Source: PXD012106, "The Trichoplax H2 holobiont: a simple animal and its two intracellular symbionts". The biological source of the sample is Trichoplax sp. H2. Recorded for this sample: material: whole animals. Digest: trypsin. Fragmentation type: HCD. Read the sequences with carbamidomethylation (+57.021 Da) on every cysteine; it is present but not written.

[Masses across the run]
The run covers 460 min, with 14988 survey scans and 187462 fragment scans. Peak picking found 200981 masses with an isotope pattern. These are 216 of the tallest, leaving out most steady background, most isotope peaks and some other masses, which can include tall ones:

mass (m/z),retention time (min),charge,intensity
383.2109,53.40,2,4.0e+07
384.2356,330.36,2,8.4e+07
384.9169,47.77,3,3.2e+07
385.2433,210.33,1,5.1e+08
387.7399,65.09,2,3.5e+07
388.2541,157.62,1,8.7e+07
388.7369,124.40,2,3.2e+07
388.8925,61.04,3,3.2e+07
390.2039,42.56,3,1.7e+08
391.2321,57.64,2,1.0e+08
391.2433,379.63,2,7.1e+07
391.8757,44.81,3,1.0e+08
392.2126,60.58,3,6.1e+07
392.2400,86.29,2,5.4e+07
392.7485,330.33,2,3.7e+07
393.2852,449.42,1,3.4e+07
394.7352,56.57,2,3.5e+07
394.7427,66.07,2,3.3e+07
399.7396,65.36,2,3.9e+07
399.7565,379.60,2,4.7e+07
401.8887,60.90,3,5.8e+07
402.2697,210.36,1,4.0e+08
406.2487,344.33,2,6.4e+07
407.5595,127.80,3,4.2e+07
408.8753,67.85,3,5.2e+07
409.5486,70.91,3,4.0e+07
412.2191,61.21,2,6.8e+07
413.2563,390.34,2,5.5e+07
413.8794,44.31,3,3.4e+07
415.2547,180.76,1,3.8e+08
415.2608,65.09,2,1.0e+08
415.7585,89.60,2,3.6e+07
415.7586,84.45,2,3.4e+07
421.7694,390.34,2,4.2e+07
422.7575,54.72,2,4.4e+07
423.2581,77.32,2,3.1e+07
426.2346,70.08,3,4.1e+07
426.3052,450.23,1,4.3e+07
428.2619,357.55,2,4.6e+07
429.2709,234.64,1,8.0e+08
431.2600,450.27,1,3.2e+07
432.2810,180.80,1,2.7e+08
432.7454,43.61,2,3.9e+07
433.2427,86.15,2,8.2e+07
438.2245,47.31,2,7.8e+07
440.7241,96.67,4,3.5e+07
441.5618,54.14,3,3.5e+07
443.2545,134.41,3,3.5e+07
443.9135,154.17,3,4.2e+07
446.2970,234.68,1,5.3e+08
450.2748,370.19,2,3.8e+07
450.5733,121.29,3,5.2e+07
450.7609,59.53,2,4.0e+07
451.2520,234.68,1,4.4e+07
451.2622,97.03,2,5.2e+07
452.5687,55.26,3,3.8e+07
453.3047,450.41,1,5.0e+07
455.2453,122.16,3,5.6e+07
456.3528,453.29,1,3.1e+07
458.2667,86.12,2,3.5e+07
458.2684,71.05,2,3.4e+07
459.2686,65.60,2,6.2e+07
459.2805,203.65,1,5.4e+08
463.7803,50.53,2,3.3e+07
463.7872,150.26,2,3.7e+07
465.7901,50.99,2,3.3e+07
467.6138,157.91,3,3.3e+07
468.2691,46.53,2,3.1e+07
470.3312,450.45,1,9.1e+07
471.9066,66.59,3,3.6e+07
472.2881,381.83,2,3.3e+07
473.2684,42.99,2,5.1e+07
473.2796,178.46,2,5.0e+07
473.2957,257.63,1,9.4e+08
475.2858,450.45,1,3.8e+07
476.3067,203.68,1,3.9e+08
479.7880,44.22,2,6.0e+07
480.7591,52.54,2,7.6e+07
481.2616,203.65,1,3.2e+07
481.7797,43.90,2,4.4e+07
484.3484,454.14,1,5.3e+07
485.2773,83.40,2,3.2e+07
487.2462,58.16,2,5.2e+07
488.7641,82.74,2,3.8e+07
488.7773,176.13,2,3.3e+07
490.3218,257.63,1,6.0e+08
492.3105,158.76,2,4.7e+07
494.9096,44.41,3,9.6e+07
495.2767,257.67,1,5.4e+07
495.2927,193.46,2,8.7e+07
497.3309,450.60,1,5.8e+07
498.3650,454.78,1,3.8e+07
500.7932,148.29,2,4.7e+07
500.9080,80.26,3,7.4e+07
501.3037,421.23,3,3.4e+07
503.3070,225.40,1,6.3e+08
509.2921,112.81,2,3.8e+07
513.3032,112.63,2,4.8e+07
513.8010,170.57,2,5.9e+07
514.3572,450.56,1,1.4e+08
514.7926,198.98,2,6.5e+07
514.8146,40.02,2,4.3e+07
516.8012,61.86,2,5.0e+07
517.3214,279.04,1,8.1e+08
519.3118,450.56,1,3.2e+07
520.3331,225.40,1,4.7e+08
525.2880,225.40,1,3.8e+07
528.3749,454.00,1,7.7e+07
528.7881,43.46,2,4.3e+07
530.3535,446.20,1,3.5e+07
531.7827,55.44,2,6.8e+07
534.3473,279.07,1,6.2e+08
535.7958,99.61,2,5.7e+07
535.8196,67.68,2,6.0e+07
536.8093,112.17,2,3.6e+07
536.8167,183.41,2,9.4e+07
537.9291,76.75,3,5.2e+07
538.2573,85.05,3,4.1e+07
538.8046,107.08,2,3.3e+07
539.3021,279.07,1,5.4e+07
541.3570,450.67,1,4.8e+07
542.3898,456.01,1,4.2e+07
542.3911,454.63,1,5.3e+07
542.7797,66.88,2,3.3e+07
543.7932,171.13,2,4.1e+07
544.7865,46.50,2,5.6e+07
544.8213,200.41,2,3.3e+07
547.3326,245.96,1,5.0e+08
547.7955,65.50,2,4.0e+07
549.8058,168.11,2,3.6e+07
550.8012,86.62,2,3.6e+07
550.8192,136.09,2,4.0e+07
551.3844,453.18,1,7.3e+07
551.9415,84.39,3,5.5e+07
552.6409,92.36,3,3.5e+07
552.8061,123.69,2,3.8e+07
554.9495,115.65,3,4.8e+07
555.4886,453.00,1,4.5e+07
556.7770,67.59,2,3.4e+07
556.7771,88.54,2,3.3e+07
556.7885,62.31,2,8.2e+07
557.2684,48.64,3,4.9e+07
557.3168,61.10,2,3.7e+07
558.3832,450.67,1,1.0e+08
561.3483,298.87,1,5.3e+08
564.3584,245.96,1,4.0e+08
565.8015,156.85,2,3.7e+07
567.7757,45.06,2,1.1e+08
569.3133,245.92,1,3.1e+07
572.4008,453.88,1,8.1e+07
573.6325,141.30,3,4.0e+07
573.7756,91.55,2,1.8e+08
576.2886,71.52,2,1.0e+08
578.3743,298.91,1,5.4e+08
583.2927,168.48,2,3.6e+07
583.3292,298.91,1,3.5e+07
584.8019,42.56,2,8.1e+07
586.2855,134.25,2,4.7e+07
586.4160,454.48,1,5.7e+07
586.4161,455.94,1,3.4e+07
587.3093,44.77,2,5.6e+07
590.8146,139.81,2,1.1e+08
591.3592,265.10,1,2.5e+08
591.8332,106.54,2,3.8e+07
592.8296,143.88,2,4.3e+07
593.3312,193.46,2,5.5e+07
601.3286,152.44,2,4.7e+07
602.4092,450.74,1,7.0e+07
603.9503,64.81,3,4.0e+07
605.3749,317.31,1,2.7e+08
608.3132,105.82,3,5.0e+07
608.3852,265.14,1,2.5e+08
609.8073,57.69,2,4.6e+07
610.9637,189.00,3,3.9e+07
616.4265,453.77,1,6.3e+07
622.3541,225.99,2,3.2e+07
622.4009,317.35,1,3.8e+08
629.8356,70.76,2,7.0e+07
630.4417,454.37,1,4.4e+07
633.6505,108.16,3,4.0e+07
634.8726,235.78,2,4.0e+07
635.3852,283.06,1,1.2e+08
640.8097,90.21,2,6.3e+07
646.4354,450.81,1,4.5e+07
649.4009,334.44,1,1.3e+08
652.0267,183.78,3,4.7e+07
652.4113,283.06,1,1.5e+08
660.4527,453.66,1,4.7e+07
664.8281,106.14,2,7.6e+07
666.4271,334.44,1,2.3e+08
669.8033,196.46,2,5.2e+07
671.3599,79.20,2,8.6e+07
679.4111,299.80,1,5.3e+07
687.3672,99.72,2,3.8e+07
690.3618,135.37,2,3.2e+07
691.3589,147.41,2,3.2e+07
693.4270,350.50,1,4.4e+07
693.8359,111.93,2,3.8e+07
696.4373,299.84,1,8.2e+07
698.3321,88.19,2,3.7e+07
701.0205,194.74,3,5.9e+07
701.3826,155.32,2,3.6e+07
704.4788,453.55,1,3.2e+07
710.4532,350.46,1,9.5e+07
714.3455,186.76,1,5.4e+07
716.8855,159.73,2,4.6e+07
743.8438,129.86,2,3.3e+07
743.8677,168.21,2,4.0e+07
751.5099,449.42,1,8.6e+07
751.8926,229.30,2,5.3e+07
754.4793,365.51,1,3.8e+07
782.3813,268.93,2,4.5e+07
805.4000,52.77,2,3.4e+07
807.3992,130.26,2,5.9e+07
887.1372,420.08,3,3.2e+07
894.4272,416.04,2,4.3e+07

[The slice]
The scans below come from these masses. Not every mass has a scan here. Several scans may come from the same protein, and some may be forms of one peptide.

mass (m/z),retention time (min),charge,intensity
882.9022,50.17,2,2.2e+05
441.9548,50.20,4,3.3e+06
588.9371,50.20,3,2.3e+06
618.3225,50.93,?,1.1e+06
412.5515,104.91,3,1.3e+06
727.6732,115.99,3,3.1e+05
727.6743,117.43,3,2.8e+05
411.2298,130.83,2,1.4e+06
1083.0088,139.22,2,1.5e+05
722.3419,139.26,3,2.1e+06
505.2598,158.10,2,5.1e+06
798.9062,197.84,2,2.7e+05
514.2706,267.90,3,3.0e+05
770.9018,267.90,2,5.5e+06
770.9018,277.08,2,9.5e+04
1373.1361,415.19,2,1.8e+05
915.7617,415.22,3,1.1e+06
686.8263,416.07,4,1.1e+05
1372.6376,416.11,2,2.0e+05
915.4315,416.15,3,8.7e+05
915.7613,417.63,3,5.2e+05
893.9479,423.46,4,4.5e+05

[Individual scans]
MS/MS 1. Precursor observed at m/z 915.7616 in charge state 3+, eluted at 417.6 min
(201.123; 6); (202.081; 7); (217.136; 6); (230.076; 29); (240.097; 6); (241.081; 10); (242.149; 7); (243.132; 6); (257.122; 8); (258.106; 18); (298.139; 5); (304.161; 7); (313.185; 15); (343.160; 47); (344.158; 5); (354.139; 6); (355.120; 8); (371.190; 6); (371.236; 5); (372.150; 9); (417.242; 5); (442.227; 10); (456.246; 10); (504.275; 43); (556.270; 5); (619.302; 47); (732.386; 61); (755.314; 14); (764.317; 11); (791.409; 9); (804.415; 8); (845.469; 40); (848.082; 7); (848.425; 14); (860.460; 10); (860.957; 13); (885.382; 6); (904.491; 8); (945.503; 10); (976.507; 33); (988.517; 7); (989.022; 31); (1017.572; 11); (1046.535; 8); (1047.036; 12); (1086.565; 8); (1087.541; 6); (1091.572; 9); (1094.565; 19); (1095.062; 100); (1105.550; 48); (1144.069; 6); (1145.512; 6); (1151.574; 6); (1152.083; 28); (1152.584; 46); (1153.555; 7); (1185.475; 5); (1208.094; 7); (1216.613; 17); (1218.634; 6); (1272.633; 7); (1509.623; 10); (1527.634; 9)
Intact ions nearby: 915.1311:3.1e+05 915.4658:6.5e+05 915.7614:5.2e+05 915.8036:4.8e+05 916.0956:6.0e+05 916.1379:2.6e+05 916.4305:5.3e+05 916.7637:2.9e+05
Rank 1: NDILCAIHTN[Deamidated]GDDSIEMILDSIER
ID confidence: 85%
Source protein: Amidohydrolase 3 domain-containing protein (TRIADDRAFT_62053, B3SCP8, Trichoplax adhaerens)
Assignments:
- 201.123: int(SI)
- 202.081: a2
- 230.076: b2
- 243.132: int(IE)
- 304.161: y2
- 343.160: b3
- 354.139: int(HTN[Deamidated])
- 417.242: y3
- 456.246: b4
- 504.275: y4
- 619.302: y5
- 732.386: y6
- 755.314: b14-H2O++
- 764.317: b14++
- 845.469: y7
- 885.382: b16++
- 976.507: y8
- 1087.541: y9-H2O
- 1105.550: y9
- 1145.512: y20++
- 1218.634: y10
- 1509.623: b14-H2O
- 1527.634: b14

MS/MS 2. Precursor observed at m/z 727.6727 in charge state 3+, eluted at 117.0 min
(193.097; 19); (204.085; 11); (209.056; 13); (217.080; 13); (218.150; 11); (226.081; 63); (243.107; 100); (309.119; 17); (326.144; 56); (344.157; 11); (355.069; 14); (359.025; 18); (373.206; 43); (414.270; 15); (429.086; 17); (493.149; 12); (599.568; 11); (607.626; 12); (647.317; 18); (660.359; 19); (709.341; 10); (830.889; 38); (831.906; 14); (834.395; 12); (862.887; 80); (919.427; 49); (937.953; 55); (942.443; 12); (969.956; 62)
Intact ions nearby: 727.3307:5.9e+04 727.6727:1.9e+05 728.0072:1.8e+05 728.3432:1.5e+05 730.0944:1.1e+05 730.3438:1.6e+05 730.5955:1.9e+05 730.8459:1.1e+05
Rank 1: NQTIGPDRVEYM[Oxidation]NPCATAK
ID confidence: 90%
Source protein: Amidohydrolase 3 domain-containing protein (TRIADDRAFT_62053, B3SCP8, Trichoplax adhaerens)
Assignments:
- 218.150: y2
- 226.081: b2-NH3
- 243.107: b2
- 326.144: b3-H2O
- 344.157: b3
- 373.206: y4-NH3
- 647.317: y6
- 830.889: y15-CH4SO++
- 834.395: y14++
- 862.887: y15++
- 919.427: y16++
- 937.953: y17-CH4SO++
- 969.956: y17++

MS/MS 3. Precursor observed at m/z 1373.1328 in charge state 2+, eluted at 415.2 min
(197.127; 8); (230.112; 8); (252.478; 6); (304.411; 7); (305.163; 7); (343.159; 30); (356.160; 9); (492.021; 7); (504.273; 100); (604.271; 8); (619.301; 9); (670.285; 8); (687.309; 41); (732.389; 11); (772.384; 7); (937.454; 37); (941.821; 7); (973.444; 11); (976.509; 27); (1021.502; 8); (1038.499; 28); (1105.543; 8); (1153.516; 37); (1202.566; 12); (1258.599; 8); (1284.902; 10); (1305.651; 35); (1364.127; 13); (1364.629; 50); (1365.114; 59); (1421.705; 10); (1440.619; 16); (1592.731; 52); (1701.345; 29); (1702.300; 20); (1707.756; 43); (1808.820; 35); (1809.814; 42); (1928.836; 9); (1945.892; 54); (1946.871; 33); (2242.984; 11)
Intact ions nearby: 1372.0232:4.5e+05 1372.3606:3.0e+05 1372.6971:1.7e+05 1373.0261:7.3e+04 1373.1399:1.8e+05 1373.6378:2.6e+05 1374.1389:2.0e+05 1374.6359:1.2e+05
Same neutral mass as scan 1, in a different charge state, but 2 min earlier. Shared peaks include that scan's b3, y4, y5, y6, y8 and y9.
Rank 1: NDILCAIHTN[Deamidated]GDDSIEMILDSIER
ID confidence: 99%
Source protein: Amidohydrolase 3 domain-containing protein (TRIADDRAFT_62053, B3SCP8, Trichoplax adhaerens)
Assignments:
- 343.159: b3
- 504.273: y4
- 619.301: y5
- 670.285: b6-NH3
- 687.309: b6
- 732.389: y6
- 937.454: b8
- 973.444: y17++
- 976.509: y8
- 1038.499: b9
- 1105.543: y9
- 1153.516: b10
- 1258.599: y22++
- 1305.651: y11
- 1364.127: parent-H2O++
- 1364.629: parent-NH3++
- 1440.619: b13
- 1592.731: y14
- 1707.756: y15
- 1808.820: y16
- 1809.814: y16 isotope
- 1928.836: y17-NH3
- 1945.892: y17

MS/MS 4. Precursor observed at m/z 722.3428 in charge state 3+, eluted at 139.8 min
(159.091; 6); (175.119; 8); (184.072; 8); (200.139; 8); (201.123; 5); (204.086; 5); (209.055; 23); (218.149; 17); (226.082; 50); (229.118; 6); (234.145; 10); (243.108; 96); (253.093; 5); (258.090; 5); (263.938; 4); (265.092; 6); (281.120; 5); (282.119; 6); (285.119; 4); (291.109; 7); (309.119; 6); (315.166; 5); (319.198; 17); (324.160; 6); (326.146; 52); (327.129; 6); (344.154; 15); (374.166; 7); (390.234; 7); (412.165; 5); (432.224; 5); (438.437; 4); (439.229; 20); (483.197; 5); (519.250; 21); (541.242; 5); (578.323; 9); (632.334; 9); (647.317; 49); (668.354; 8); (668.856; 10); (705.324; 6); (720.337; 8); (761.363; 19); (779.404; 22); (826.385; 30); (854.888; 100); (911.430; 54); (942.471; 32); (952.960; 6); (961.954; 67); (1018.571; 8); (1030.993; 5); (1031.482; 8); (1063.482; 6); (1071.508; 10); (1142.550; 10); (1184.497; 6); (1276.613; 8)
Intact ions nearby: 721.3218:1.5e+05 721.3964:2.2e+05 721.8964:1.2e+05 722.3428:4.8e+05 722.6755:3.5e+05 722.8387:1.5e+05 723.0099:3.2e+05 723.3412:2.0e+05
Against scan 2, this peptide measures about 15.99 Da lighter. Recurring here: scan 2's b2, b3, y2 and y6. Moved by the same mass, divided by the ion's charge: scan 2's y14++ to 826.385, y15++ to 854.888, y16++ to 911.430, y17++ to 961.954.
Rank 1: NQTIGPDRVEYMNPCATAK
ID confidence: 99%
Source protein: Amidohydrolase 3 domain-containing protein (TRIADDRAFT_62053, B3SCP8, Trichoplax adhaerens)
Assignments:
- 200.139: y2-H2O
- 201.123: y2-NH3
- 218.149: y2
- 226.082: b2-NH3
- 229.118: int(VE)
- 243.108: b2
- 258.090: int(PC)
- 319.198: y3
- 324.160: y6++
- 326.146: b3-H2O
- 327.129: b3-NH3
- 344.154: b3
- 390.234: y4
- 439.229: b4-H2O
- 647.317: y6
- 720.337: y12++
- 761.363: y7
- 826.385: y14++
- 854.888: y15++
- 911.430: y16++
- 952.960: y17-H2O++
- 961.954: y17++
- 1184.497: y10

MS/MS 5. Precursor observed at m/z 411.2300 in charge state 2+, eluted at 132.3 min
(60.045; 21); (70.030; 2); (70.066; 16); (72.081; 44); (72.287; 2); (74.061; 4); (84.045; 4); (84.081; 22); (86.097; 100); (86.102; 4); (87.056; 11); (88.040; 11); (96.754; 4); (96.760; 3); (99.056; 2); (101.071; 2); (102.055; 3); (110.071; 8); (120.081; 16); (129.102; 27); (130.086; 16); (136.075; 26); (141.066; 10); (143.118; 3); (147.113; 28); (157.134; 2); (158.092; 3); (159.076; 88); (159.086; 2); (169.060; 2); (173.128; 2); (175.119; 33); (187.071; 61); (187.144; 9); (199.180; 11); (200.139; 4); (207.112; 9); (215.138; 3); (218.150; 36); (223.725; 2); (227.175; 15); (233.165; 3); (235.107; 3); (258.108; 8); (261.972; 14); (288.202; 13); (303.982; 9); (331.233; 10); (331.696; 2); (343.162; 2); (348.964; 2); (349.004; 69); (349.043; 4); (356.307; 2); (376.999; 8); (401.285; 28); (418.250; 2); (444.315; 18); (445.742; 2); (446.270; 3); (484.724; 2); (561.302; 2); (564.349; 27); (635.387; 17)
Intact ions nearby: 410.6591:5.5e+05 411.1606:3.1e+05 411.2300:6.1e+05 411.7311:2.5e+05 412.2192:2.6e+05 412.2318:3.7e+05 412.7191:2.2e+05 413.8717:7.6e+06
Rank 1: DAAYLLR
ID confidence: 98%
Source protein: Amidohydrolase 3 domain-containing protein (TRIADDRAFT_62053, B3SCP8, Trichoplax adhaerens)
Assignments:
- 86.097: imm(L/I)
- 88.040: a1
- 136.075: imm(Y)
- 158.092: y1-NH3
- 159.076: a2
- 169.060: b2-H2O
- 175.119: y1
- 187.071: b2
- 199.180: int(LL-CO)
- 207.112: int(AY-CO)
- 227.175: int(LL)
- 235.107: int(AY)
- 258.108: b3
- 288.202: y2
- 401.285: y3
- 564.349: y4
- 635.387: y5

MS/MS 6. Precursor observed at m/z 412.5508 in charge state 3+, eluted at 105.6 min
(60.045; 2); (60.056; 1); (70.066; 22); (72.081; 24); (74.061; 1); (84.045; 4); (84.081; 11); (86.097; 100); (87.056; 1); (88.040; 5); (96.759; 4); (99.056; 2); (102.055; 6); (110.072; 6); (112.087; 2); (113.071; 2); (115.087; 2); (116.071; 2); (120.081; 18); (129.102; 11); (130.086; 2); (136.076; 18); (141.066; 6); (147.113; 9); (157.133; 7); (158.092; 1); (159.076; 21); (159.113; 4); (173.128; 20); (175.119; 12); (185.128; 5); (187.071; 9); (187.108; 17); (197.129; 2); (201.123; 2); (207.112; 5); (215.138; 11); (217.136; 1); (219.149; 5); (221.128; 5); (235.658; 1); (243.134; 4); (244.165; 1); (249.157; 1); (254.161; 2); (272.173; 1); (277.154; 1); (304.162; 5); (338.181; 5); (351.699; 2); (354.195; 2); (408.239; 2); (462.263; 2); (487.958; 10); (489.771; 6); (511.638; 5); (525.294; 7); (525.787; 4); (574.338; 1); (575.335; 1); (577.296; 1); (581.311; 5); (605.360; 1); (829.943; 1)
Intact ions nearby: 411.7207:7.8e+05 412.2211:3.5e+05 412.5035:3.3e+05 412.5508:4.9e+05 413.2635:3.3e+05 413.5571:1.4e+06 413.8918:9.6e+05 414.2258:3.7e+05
Rank 1: DAAYLLREER
ID confidence: 90%
Source protein: Amidohydrolase 3 domain-containing protein (TRIADDRAFT_62053, B3SCP8, Trichoplax adhaerens)
Assignments:
- 84.045: imm(E-H2O)
- 86.097: imm(L/I)
- 88.040: a1
- 102.055: imm(E)
- 112.087: imm(R-NH3)
- 136.076: imm(Y)
- 158.092: y1-NH3
- 159.076: a2
- 175.119: y1
- 187.071: b2
- 249.157: int(YL-CO)
- 277.154: int(YL)
- 304.162: y2
- 351.699: y5++
- 408.239: y6++
- 489.771: y7++
- 525.294: y8++

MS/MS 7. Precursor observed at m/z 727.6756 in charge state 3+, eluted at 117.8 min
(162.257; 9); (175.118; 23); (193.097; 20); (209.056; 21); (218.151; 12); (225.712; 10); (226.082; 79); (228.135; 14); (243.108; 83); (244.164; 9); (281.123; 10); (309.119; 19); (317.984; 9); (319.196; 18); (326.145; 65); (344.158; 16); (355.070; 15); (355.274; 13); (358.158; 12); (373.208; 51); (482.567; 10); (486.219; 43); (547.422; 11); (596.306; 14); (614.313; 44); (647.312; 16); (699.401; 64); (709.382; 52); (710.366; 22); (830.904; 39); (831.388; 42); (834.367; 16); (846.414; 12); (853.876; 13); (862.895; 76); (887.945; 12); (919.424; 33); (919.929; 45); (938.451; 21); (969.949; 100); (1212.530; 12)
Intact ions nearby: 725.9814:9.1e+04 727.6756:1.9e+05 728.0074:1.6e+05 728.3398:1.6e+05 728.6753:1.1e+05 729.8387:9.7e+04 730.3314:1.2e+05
The same precursor as scan 2. Recurring here: scan 2's b2, b3, y2, y6, y15++, y16++ and y17++.
Rank 1: NQTIGPDRVEYM[Oxidation]NPCATAK
ID confidence: 90%
Source protein: Amidohydrolase 3 domain-containing protein (TRIADDRAFT_62053, B3SCP8, Trichoplax adhaerens)
Assignments:
- 218.151: y2
- 226.082: b2-NH3
- 243.108: b2
- 319.196: y3
- 326.145: b3-H2O
- 344.158: b3
- 373.208: y4-NH3
- 647.312: y6
- 834.367: y14++
- 853.876: y15-H2O++
- 862.895: y15++
- 919.424: y16++
- 919.929: y16++ isotope
- 969.949: y17++

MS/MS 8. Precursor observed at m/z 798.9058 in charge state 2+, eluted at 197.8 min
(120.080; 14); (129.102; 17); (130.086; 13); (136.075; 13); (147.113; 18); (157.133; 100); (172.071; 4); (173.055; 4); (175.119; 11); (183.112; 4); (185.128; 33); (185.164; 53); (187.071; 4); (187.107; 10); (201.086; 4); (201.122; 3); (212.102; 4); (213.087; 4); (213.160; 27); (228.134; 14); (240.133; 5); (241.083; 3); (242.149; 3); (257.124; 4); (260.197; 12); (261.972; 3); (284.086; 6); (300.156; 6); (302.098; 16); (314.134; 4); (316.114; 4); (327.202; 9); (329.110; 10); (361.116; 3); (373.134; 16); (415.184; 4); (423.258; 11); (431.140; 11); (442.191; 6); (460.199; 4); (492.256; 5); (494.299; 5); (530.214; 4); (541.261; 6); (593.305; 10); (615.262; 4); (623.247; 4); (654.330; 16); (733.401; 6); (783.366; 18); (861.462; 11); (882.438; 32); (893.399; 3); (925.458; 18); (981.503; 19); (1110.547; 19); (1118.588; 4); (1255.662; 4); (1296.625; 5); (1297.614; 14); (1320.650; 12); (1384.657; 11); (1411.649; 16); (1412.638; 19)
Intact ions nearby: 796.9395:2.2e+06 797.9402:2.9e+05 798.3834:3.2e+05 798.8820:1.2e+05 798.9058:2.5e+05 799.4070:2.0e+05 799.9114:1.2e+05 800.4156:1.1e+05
Rank 1: IVSDGSIQGFTGLM[Oxidation]R
ID confidence: 90%
Source protein: Amidohydrolase 3 domain-containing protein (TRIADDRAFT_62053, B3SCP8, Trichoplax adhaerens)
Assignments:
- 120.080: imm(F)
- 175.119: y1
- 185.164: a2
- 213.160: b2
- 492.256: y4
- 541.261: b6-H2O
- 593.305: y5
- 733.401: y7-CH4SO
- 861.462: y8-CH4SO
- 925.458: y8
- 1118.588: y11-CH4SO
- 1297.614: y12
- 1320.650: y13-CH4SO
- 1384.657: y13

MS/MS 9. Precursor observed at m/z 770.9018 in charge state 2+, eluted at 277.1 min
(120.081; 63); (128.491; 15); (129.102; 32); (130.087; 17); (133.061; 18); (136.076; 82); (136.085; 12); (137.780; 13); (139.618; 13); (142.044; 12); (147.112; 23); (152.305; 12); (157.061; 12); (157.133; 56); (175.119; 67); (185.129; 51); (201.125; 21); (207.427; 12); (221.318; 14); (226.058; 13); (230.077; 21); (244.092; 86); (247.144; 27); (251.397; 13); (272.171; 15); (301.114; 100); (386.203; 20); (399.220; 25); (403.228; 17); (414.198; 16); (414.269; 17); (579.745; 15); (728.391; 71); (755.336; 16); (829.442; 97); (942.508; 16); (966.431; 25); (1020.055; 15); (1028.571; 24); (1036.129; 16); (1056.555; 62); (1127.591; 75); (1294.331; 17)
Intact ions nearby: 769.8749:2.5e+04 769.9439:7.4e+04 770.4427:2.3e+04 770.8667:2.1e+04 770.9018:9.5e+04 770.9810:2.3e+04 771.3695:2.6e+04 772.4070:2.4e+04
Rank 1: DQGLANITPLDLDR
ID confidence: 99%
Source protein: Amidohydrolase 3 domain-containing protein (TRIADDRAFT_62053, B3SCP8, Trichoplax adhaerens)
Assignments:
- 157.133: int(LA-CO)
- 175.119: y1
- 185.129: int(LA)
- 244.092: b2
- 301.114: b3
- 386.203: y3-NH3
- 403.228: y3
- 414.198: b4
- 728.391: y6
- 829.442: y7
- 942.508: y8
- 1056.555: y9
- 1127.591: y10

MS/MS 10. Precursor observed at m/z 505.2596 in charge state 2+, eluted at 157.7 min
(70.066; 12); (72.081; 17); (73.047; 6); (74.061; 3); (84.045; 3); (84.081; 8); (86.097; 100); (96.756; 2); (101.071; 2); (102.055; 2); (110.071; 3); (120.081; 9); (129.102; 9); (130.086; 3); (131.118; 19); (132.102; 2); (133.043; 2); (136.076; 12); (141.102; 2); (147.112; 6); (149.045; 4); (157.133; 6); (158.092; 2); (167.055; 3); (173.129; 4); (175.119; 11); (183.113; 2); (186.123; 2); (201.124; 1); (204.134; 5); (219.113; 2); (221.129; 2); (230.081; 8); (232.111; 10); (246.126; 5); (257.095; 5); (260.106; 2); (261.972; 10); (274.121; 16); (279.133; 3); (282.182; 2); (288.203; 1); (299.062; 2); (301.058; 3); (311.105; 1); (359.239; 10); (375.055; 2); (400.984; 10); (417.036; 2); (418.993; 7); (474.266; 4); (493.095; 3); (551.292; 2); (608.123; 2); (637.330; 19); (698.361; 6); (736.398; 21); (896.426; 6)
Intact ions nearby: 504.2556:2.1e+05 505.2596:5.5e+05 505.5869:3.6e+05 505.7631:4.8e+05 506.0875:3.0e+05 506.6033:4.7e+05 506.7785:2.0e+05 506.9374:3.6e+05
Rank 1: ICVYDALR
ID confidence: 99%
Source protein: Amidohydrolase 3 domain-containing protein (TRIADDRAFT_62053, B3SCP8, Trichoplax adhaerens)
Assignments:
- 72.081: imm(V)
- 86.097: imm(L/I)
- 133.043: imm(C(cam))
- 136.076: imm(Y)
- 158.092: y1-NH3
- 175.119: y1
- 232.111: int(CV-CO)
- 246.126: a2
- 260.106: int(CV)
- 274.121: b2
- 288.203: y2
- 359.239: y3
- 474.266: y4
- 637.330: y5
- 736.398: y6
- 896.426: y7

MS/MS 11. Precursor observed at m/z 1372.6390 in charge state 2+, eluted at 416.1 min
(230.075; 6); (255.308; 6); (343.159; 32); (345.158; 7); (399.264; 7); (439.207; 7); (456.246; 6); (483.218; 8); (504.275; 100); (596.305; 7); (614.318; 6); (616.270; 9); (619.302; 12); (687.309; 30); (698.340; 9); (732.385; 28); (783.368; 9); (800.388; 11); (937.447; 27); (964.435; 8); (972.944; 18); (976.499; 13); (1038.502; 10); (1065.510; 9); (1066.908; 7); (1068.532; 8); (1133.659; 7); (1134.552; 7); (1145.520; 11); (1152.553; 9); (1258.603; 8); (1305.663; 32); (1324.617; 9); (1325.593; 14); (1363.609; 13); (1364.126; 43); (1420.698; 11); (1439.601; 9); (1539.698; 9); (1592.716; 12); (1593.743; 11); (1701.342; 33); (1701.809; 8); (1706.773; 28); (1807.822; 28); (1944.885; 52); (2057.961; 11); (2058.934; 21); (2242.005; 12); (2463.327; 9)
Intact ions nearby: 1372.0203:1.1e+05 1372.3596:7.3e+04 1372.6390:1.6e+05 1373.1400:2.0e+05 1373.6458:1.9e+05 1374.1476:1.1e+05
Relative to scan 3, this peptide measures about 0.99 Da lighter. The peaks in common include that scan's b8, b9, y4, y5, y6, y8, y11 and y14. Shifted by that mass: scan 3's b10 to 1152.553, b13 to 1439.601, y15 to 1706.773, y16 to 1807.822, y17 to 1944.885.
Rank 1: NDILCAIHTNGDDSIEMILDSIER
ID confidence: 90%
Source protein: Amidohydrolase 3 domain-containing protein (TRIADDRAFT_62053, B3SCP8, Trichoplax adhaerens)
Assignments:
- 230.075: b2
- 343.159: b3
- 345.158: int(LCA)
- 439.207: b4-NH3
- 456.246: b4
- 504.275: y4
- 616.270: b5
- 619.302: y5
- 687.309: b6
- 732.385: y6
- 783.368: b7-NH3
- 800.388: b7
- 937.447: b8
- 964.435: y17-NH3++
- 972.944: y17++
- 976.499: y8
- 1038.502: b9
- 1152.553: b10
- 1305.663: y11
- 1363.609: parent-H2O++
- 1364.126: parent-NH3++
- 1420.698: y12
- 1439.601: b13
- 1592.716: y14
- 1706.773: y15
- 1807.822: y16
- 1944.885: y17
- 2057.961: y18

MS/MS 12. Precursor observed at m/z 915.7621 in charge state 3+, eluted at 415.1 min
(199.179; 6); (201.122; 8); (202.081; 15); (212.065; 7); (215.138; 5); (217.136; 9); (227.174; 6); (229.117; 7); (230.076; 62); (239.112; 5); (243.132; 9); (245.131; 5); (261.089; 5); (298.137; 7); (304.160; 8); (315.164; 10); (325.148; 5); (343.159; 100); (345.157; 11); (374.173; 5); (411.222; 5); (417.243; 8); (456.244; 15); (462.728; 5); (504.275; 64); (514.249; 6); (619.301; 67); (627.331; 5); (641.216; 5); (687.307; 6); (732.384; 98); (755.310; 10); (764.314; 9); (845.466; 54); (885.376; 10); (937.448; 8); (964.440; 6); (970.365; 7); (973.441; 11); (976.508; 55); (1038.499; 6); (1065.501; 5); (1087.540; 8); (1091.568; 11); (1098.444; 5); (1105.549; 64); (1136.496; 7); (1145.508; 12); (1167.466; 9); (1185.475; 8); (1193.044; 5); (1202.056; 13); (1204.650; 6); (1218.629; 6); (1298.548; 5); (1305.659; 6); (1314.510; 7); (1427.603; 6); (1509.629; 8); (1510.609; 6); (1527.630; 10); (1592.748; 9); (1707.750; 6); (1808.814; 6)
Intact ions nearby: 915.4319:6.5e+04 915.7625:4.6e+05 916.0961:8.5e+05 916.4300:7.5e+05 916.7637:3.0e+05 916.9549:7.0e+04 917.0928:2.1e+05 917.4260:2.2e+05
The same precursor as scan 1, but 3 min earlier. The peaks in common include that scan's y4, y5, y6, y7, y8, y9, y10 and y20++.
Rank 1: NDILCAIHTN[Deamidated]GDDSIEMILDSIER
ID confidence: 98%
Source protein: Amidohydrolase 3 domain-containing protein (TRIADDRAFT_62053, B3SCP8, Trichoplax adhaerens)
Assignments:
- 199.179: int(IL-CO)
- 201.122: int(SI)
- 202.081: a2
- 212.065: b2-H2O
- 215.138: int(IE-CO)
- 217.136: int(MI-CO)
- 227.174: int(IL)
- 229.117: int(DI)
- 230.076: b2
- 239.112: int(HT)
- 243.132: int(IE)
- 245.131: int(MI)
- 261.089: int(EM)
- 304.160: y2
- 315.164: a3
- 325.148: b3-H2O
- 343.159: b3
- 345.157: int(LCA)
- 374.173: int(IEM)
- 417.243: y3
- 456.244: b4
- 504.275: y4
- 619.301: y5
- 687.307: b6
- 732.384: y6
- 755.310: b14-H2O++
- 764.314: b14++
- 845.466: y7
- 885.376: b16++
- 937.448: b8
- 964.440: y17-H2O++
- 973.441: y17++
- 976.508: y8
- 1038.499: b9
- 1065.501: y19++
- 1087.540: y9-H2O
- 1105.549: y9
- 1136.496: b10-NH3
- 1145.508: y20++
- 1193.044: y21-H2O++
- 1202.056: y21++
- 1218.629: y10
- 1305.659: y11
- 1509.629: b14-H2O
- 1510.609: b14-NH3
- 1527.630: b14
- 1592.748: y14
- 1707.750: y15
- 1808.814: y16

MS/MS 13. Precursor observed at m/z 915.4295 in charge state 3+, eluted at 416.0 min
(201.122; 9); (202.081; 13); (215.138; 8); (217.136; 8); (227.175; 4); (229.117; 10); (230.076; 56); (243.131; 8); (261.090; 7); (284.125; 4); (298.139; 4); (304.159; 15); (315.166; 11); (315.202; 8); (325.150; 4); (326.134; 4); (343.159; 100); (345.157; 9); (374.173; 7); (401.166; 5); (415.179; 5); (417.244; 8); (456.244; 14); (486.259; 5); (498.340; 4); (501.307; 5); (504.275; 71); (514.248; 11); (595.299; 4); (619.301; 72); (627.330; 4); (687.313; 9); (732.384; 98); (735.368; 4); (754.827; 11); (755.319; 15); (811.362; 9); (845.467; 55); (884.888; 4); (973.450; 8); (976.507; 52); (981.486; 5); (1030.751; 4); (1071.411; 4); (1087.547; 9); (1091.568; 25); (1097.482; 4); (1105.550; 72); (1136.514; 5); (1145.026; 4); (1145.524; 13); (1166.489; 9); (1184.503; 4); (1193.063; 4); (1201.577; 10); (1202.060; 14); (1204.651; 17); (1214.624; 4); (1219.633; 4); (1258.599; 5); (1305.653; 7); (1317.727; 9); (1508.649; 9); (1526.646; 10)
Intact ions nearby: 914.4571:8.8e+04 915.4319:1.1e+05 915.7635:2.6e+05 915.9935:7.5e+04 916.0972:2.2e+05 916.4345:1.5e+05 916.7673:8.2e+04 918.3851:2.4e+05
The same neutral mass as scan 11, in a different charge state and at about the same time. The peaks in common include scan 11's b3, b4, b6, y4, y5, y6, y8 and y11.
Rank 1: NDILCAIHTNGDDSIEMILDSIER
ID confidence: 99%
Source protein: Amidohydrolase 3 domain-containing protein (TRIADDRAFT_62053, B3SCP8, Trichoplax adhaerens)
Assignments:
- 201.122: int(SI)
- 202.081: a2
- 215.138: int(IE-CO)
- 227.175: int(IL)
- 229.117: int(DI)
- 230.076: b2
- 243.131: int(IE)
- 261.090: int(EM)
- 304.159: y2
- 315.166: a3
- 325.150: b3-H2O
- 326.134: b3-NH3
- 343.159: b3
- 345.157: int(LCA)
- 374.173: int(IEM)
- 417.244: y3
- 456.244: b4
- 504.275: y4
- 619.301: y5
- 687.313: b6
- 732.384: y6
- 754.827: b14-H2O++
- 755.319: b14-NH3++
- 811.362: b15-H2O++
- 845.467: y7
- 884.888: b16++
- 976.507: y8
- 1087.547: y9-H2O
- 1105.550: y9
- 1136.514: y20-NH3++
- 1145.026: y20++
- 1305.653: y11
- 1508.649: b14-H2O
- 1526.646: b14

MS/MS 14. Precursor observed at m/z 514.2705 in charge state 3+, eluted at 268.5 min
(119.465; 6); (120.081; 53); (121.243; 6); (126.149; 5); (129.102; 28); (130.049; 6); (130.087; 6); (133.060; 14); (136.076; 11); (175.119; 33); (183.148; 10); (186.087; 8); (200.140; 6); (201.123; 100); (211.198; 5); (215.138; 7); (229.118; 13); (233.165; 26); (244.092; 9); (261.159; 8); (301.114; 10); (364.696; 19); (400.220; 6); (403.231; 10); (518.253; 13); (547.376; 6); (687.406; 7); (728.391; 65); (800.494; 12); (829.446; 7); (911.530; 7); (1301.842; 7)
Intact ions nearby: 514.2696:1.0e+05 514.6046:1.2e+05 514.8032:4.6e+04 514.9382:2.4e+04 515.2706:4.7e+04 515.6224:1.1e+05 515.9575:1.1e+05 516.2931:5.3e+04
Same neutral mass as scan 9, at another charge, but 9 min earlier. Shared peaks include scan 9's b2, b3, y1, y3, y6 and y7.
Rank 1: DQGLANITPLDLDR
ID confidence: 99%
Source protein: Amidohydrolase 3 domain-containing protein (TRIADDRAFT_62053, B3SCP8, Trichoplax adhaerens)
Assignments:
- 175.119: y1
- 244.092: b2
- 301.114: b3
- 364.696: y6++
- 400.220: int(ANIT)
- 403.231: y3
- 518.253: y4
- 728.391: y6
- 829.446: y7

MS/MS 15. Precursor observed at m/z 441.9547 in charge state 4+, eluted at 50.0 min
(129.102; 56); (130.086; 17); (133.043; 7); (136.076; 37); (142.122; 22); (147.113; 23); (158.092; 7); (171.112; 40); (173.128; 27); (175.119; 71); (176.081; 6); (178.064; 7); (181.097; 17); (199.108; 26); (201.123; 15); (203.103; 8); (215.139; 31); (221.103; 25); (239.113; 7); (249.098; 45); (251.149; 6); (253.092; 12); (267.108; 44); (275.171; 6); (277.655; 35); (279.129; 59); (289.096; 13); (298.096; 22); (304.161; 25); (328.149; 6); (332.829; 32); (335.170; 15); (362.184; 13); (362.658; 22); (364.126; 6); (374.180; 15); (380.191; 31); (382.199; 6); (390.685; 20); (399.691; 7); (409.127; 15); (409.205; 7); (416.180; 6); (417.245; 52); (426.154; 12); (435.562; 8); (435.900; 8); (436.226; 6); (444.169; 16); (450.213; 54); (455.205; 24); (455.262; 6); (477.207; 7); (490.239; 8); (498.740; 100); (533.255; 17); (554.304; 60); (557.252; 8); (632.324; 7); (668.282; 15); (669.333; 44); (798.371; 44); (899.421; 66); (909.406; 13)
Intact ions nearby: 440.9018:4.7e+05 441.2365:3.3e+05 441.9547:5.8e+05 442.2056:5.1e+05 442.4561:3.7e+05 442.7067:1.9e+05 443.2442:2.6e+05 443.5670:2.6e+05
Rank 1: LEHCQTPTEDHLER
ID confidence: 99%
Source protein: Amidohydrolase 3 domain-containing protein (TRIADDRAFT_62053, B3SCP8, Trichoplax adhaerens)
Assignments:
- 133.043: imm(C(cam))
- 158.092: y1-NH3
- 171.112: int(TP-CO)
- 175.119: y1
- 181.097: int(TP-H2O)
- 199.108: int(TP)
- 215.139: a2
- 239.113: int(EH-CO)
- 249.098: int(EH-H2O)
- 251.149: int(HL)
- 253.092: int(DH)
- 267.108: int(EH)
- 277.655: y4++
- 289.096: int(CQ)
- 298.096: int(HC)
- 304.161: y2
- 328.149: int(PTE)
- 332.829: y8+++
- 335.170: y5++
- 362.184: b3-H2O
- 380.191: b3
- 390.685: y6-H2O++
- 399.691: y6++
- 417.245: y3
- 426.154: int(HCQ)
- 450.213: y7++
- 498.740: y8++
- 554.304: y4
- 668.282: b5
- 669.333: y5
- 798.371: y6
- 899.421: y7

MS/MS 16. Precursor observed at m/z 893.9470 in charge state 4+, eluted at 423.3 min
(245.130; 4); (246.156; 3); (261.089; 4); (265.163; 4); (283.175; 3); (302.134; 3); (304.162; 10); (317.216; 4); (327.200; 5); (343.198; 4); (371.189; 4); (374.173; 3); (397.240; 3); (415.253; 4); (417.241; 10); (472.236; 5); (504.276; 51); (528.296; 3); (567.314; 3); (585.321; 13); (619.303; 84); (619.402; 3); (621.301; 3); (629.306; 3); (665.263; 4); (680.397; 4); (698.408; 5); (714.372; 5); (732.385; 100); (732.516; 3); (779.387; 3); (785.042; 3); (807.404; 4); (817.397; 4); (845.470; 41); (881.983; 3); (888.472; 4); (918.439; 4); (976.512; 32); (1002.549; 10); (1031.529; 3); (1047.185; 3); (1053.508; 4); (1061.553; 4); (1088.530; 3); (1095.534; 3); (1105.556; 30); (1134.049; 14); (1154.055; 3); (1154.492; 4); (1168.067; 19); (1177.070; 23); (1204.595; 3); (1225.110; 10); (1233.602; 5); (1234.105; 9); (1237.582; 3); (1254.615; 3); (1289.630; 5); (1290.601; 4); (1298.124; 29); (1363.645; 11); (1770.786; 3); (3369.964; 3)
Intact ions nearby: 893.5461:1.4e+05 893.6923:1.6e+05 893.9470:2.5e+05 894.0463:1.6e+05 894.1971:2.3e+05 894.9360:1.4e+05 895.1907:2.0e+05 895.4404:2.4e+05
Rank 1: TIQELIKNDILCAIHTN[Deamidated]GDDSIEMILDSIER at M+2
ID confidence: 90%
Source protein: Amidohydrolase 3 domain-containing protein (TRIADDRAFT_62053, B3SCP8, Trichoplax adhaerens)
Assignments:
- 245.130: int(MI)
- 261.089: int(EM)
- 304.162: y2
- 343.198: b3
- 371.189: int(IQE)
- 374.173: int(IEM)
- 417.241: y3
- 472.236: b4
- 504.276: y4
- 528.296: b9++
- 567.314: b5-H2O
- 585.321: b5
- 619.303: y5
- 680.397: b6-H2O
- 698.408: b6
- 714.372: y6-H2O
- 732.385: y6
- 785.042: b21+++
- 845.470: y7
- 881.983: b15++
- 976.512: y8
- 1088.530: y9-NH3
- 1105.556: y9
- 1168.067: b21-H2O++
- 1177.070: b21++
- 1225.110: b22-NH3++
- 1233.602: b22++
- 1234.105: b22++ isotope
- 1289.630: b23-NH3++
- 1298.124: b23++
- 1363.645: b24++

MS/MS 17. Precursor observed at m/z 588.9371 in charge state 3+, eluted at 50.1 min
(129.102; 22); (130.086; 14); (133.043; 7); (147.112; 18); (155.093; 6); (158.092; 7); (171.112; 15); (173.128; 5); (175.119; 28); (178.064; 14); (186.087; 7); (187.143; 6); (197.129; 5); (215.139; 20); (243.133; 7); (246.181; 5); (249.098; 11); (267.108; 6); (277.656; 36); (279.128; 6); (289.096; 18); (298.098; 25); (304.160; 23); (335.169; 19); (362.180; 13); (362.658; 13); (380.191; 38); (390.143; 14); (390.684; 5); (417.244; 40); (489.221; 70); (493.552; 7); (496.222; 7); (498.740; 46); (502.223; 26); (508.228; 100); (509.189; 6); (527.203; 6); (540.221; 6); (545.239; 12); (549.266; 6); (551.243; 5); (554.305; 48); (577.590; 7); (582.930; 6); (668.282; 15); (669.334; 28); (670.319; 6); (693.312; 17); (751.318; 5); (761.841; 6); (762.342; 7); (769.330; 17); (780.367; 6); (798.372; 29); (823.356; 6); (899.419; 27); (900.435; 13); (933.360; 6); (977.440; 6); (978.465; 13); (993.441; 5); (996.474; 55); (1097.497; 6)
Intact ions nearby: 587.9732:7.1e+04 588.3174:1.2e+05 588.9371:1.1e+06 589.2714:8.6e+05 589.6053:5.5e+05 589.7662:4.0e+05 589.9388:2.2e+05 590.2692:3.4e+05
The same neutral mass as scan 15, in a different charge state and at about the same time. The peaks in common include scan 15's y3, y4, y4++, y5, y5++, y6, y7 and y8++.
Rank 1: LEHCQTPTEDHLER
ID confidence: 99%
Source protein: Amidohydrolase 3 domain-containing protein (TRIADDRAFT_62053, B3SCP8, Trichoplax adhaerens)
Assignments:
- 133.043: imm(C(cam))
- 158.092: y1-NH3
- 175.119: y1
- 215.139: a2
- 243.133: b2
- 249.098: int(EH-H2O)
- 267.108: int(EH)
- 277.656: y4++
- 289.096: int(CQ)
- 298.098: int(HC)
- 304.160: y2
- 335.169: y5++
- 362.180: b3-H2O
- 380.191: b3
- 390.143: int(CQT)
- 390.684: y6-H2O++
- 417.244: y3
- 498.740: y8++
- 508.228: y12+++
- 527.203: int(HCQT)
- 540.221: b4
- 549.266: y9++
- 551.243: y13+++
- 554.305: y4
- 582.930: parent-H2O+++
- 668.282: b5
- 669.334: y5
- 693.312: y11++
- 751.318: b6-H2O
- 761.841: y12++
- 762.342: y12++ isotope
- 769.330: b6
- 780.367: y6-H2O
- 798.372: y6
- 899.419: y7
- 978.465: y8-H2O
- 996.474: y8

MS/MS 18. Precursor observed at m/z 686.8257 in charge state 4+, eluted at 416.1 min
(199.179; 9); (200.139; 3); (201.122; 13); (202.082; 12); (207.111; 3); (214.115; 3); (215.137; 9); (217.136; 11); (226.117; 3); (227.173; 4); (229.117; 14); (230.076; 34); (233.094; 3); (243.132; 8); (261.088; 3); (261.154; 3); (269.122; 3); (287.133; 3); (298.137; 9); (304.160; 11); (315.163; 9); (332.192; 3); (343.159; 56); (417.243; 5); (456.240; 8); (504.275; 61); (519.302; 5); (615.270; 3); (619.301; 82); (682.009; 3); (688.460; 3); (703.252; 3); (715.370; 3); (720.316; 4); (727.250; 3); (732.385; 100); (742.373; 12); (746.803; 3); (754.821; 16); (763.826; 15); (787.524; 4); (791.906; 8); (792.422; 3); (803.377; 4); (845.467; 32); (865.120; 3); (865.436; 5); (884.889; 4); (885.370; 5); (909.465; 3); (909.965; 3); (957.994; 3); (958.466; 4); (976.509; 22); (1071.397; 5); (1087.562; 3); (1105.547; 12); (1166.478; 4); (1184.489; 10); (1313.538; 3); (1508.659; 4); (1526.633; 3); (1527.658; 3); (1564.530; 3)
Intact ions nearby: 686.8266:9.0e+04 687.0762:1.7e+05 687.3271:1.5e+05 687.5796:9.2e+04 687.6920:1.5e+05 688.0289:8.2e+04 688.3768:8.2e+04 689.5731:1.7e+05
Same neutral mass as scan 13, at another charge and at about the same time. Shared peaks include that scan's y2, y3, y4, y5, y6, y7, y8 and y9.
Rank 1: NDILCAIHTNGDDSIEMILDSIER
ID confidence: 99%
Source protein: Amidohydrolase 3 domain-containing protein (TRIADDRAFT_62053, B3SCP8, Trichoplax adhaerens)
Assignments:
- 199.179: int(IL-CO)
- 201.122: int(SI)
- 202.082: a2
- 215.137: int(IE-CO)
- 227.173: int(IL)
- 229.117: int(DI)
- 230.076: b2
- 233.094: int(EM-CO)
- 243.132: int(IE)
- 261.088: int(EM)
- 287.133: y2-NH3
- 304.160: y2
- 315.163: a3
- 343.159: b3
- 417.243: y3
- 456.240: b4
- 504.275: y4
- 619.301: y5
- 720.316: b13++
- 732.385: y6
- 754.821: b14-H2O++
- 763.826: b14++
- 845.467: y7
- 884.889: b16++
- 976.509: y8
- 1105.547: y9
- 1526.633: b14

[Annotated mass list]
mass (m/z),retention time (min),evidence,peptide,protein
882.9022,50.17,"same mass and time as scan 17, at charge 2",LEHCQTPTEDHLER,Amidohydrolase 3 domain-containing protein (B3SCP8)
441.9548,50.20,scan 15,LEHCQTPTEDHLER,Amidohydrolase 3 domain-containing protein (B3SCP8)
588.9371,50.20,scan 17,LEHCQTPTEDHLER,Amidohydrolase 3 domain-containing protein (B3SCP8)
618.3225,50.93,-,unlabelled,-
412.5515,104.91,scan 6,DAAYLLREER,Amidohydrolase 3 domain-containing protein (B3SCP8)
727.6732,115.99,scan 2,NQTIGPDRVEYM[Oxidation]NPCATAK,Amidohydrolase 3 domain-containing protein (B3SCP8)
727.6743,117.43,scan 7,NQTIGPDRVEYM[Oxidation]NPCATAK,Amidohydrolase 3 domain-containing protein (B3SCP8)
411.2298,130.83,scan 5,DAAYLLR,Amidohydrolase 3 domain-containing protein (B3SCP8)
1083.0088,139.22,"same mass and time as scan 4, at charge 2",NQTIGPDRVEYMNPCATAK,Amidohydrolase 3 domain-containing protein (B3SCP8)
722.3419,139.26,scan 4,NQTIGPDRVEYMNPCATAK,Amidohydrolase 3 domain-containing protein (B3SCP8)
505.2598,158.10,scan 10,ICVYDALR,Amidohydrolase 3 domain-containing protein (B3SCP8)
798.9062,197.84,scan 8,IVSDGSIQGFTGLM[Oxidation]R,Amidohydrolase 3 domain-containing protein (B3SCP8)
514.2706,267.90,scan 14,DQGLANITPLDLDR,Amidohydrolase 3 domain-containing protein (B3SCP8)
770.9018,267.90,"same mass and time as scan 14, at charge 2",DQGLANITPLDLDR,Amidohydrolase 3 domain-containing protein (B3SCP8)
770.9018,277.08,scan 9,DQGLANITPLDLDR,Amidohydrolase 3 domain-containing protein (B3SCP8)
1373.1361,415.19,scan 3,NDILCAIHTN[Deamidated]GDDSIEMILDSIER,Amidohydrolase 3 domain-containing protein (B3SCP8)
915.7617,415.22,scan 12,NDILCAIHTN[Deamidated]GDDSIEMILDSIER,Amidohydrolase 3 domain-containing protein (B3SCP8)
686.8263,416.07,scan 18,NDILCAIHTNGDDSIEMILDSIER,Amidohydrolase 3 domain-containing protein (B3SCP8)
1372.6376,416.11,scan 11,NDILCAIHTNGDDSIEMILDSIER,Amidohydrolase 3 domain-containing protein (B3SCP8)
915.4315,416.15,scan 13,NDILCAIHTNGDDSIEMILDSIER,Amidohydrolase 3 domain-containing protein (B3SCP8)
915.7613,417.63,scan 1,NDILCAIHTN[Deamidated]GDDSIEMILDSIER,Amidohydrolase 3 domain-containing protein (B3SCP8)
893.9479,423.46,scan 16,TIQELIKNDILCAIHTN[Deamidated]GDDSIEMILDSIER at M+2,Amidohydrolase 3 domain-containing protein (B3SCP8)

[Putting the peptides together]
- Scans 1, 2, 3, 4, 5, 6, 7, 8, 9, 10, 11, 12, 13, 14, 15, 16, 17 and 18: 9 peptides of Amidohydrolase 3 domain-containing protein (TRIADDRAFT_62053, B3SCP8, Trichoplax adhaerens). These scans cover residues 353-367, 376-420, 434-447, 471-489, 532-539 and 544-553 of its 601 residues.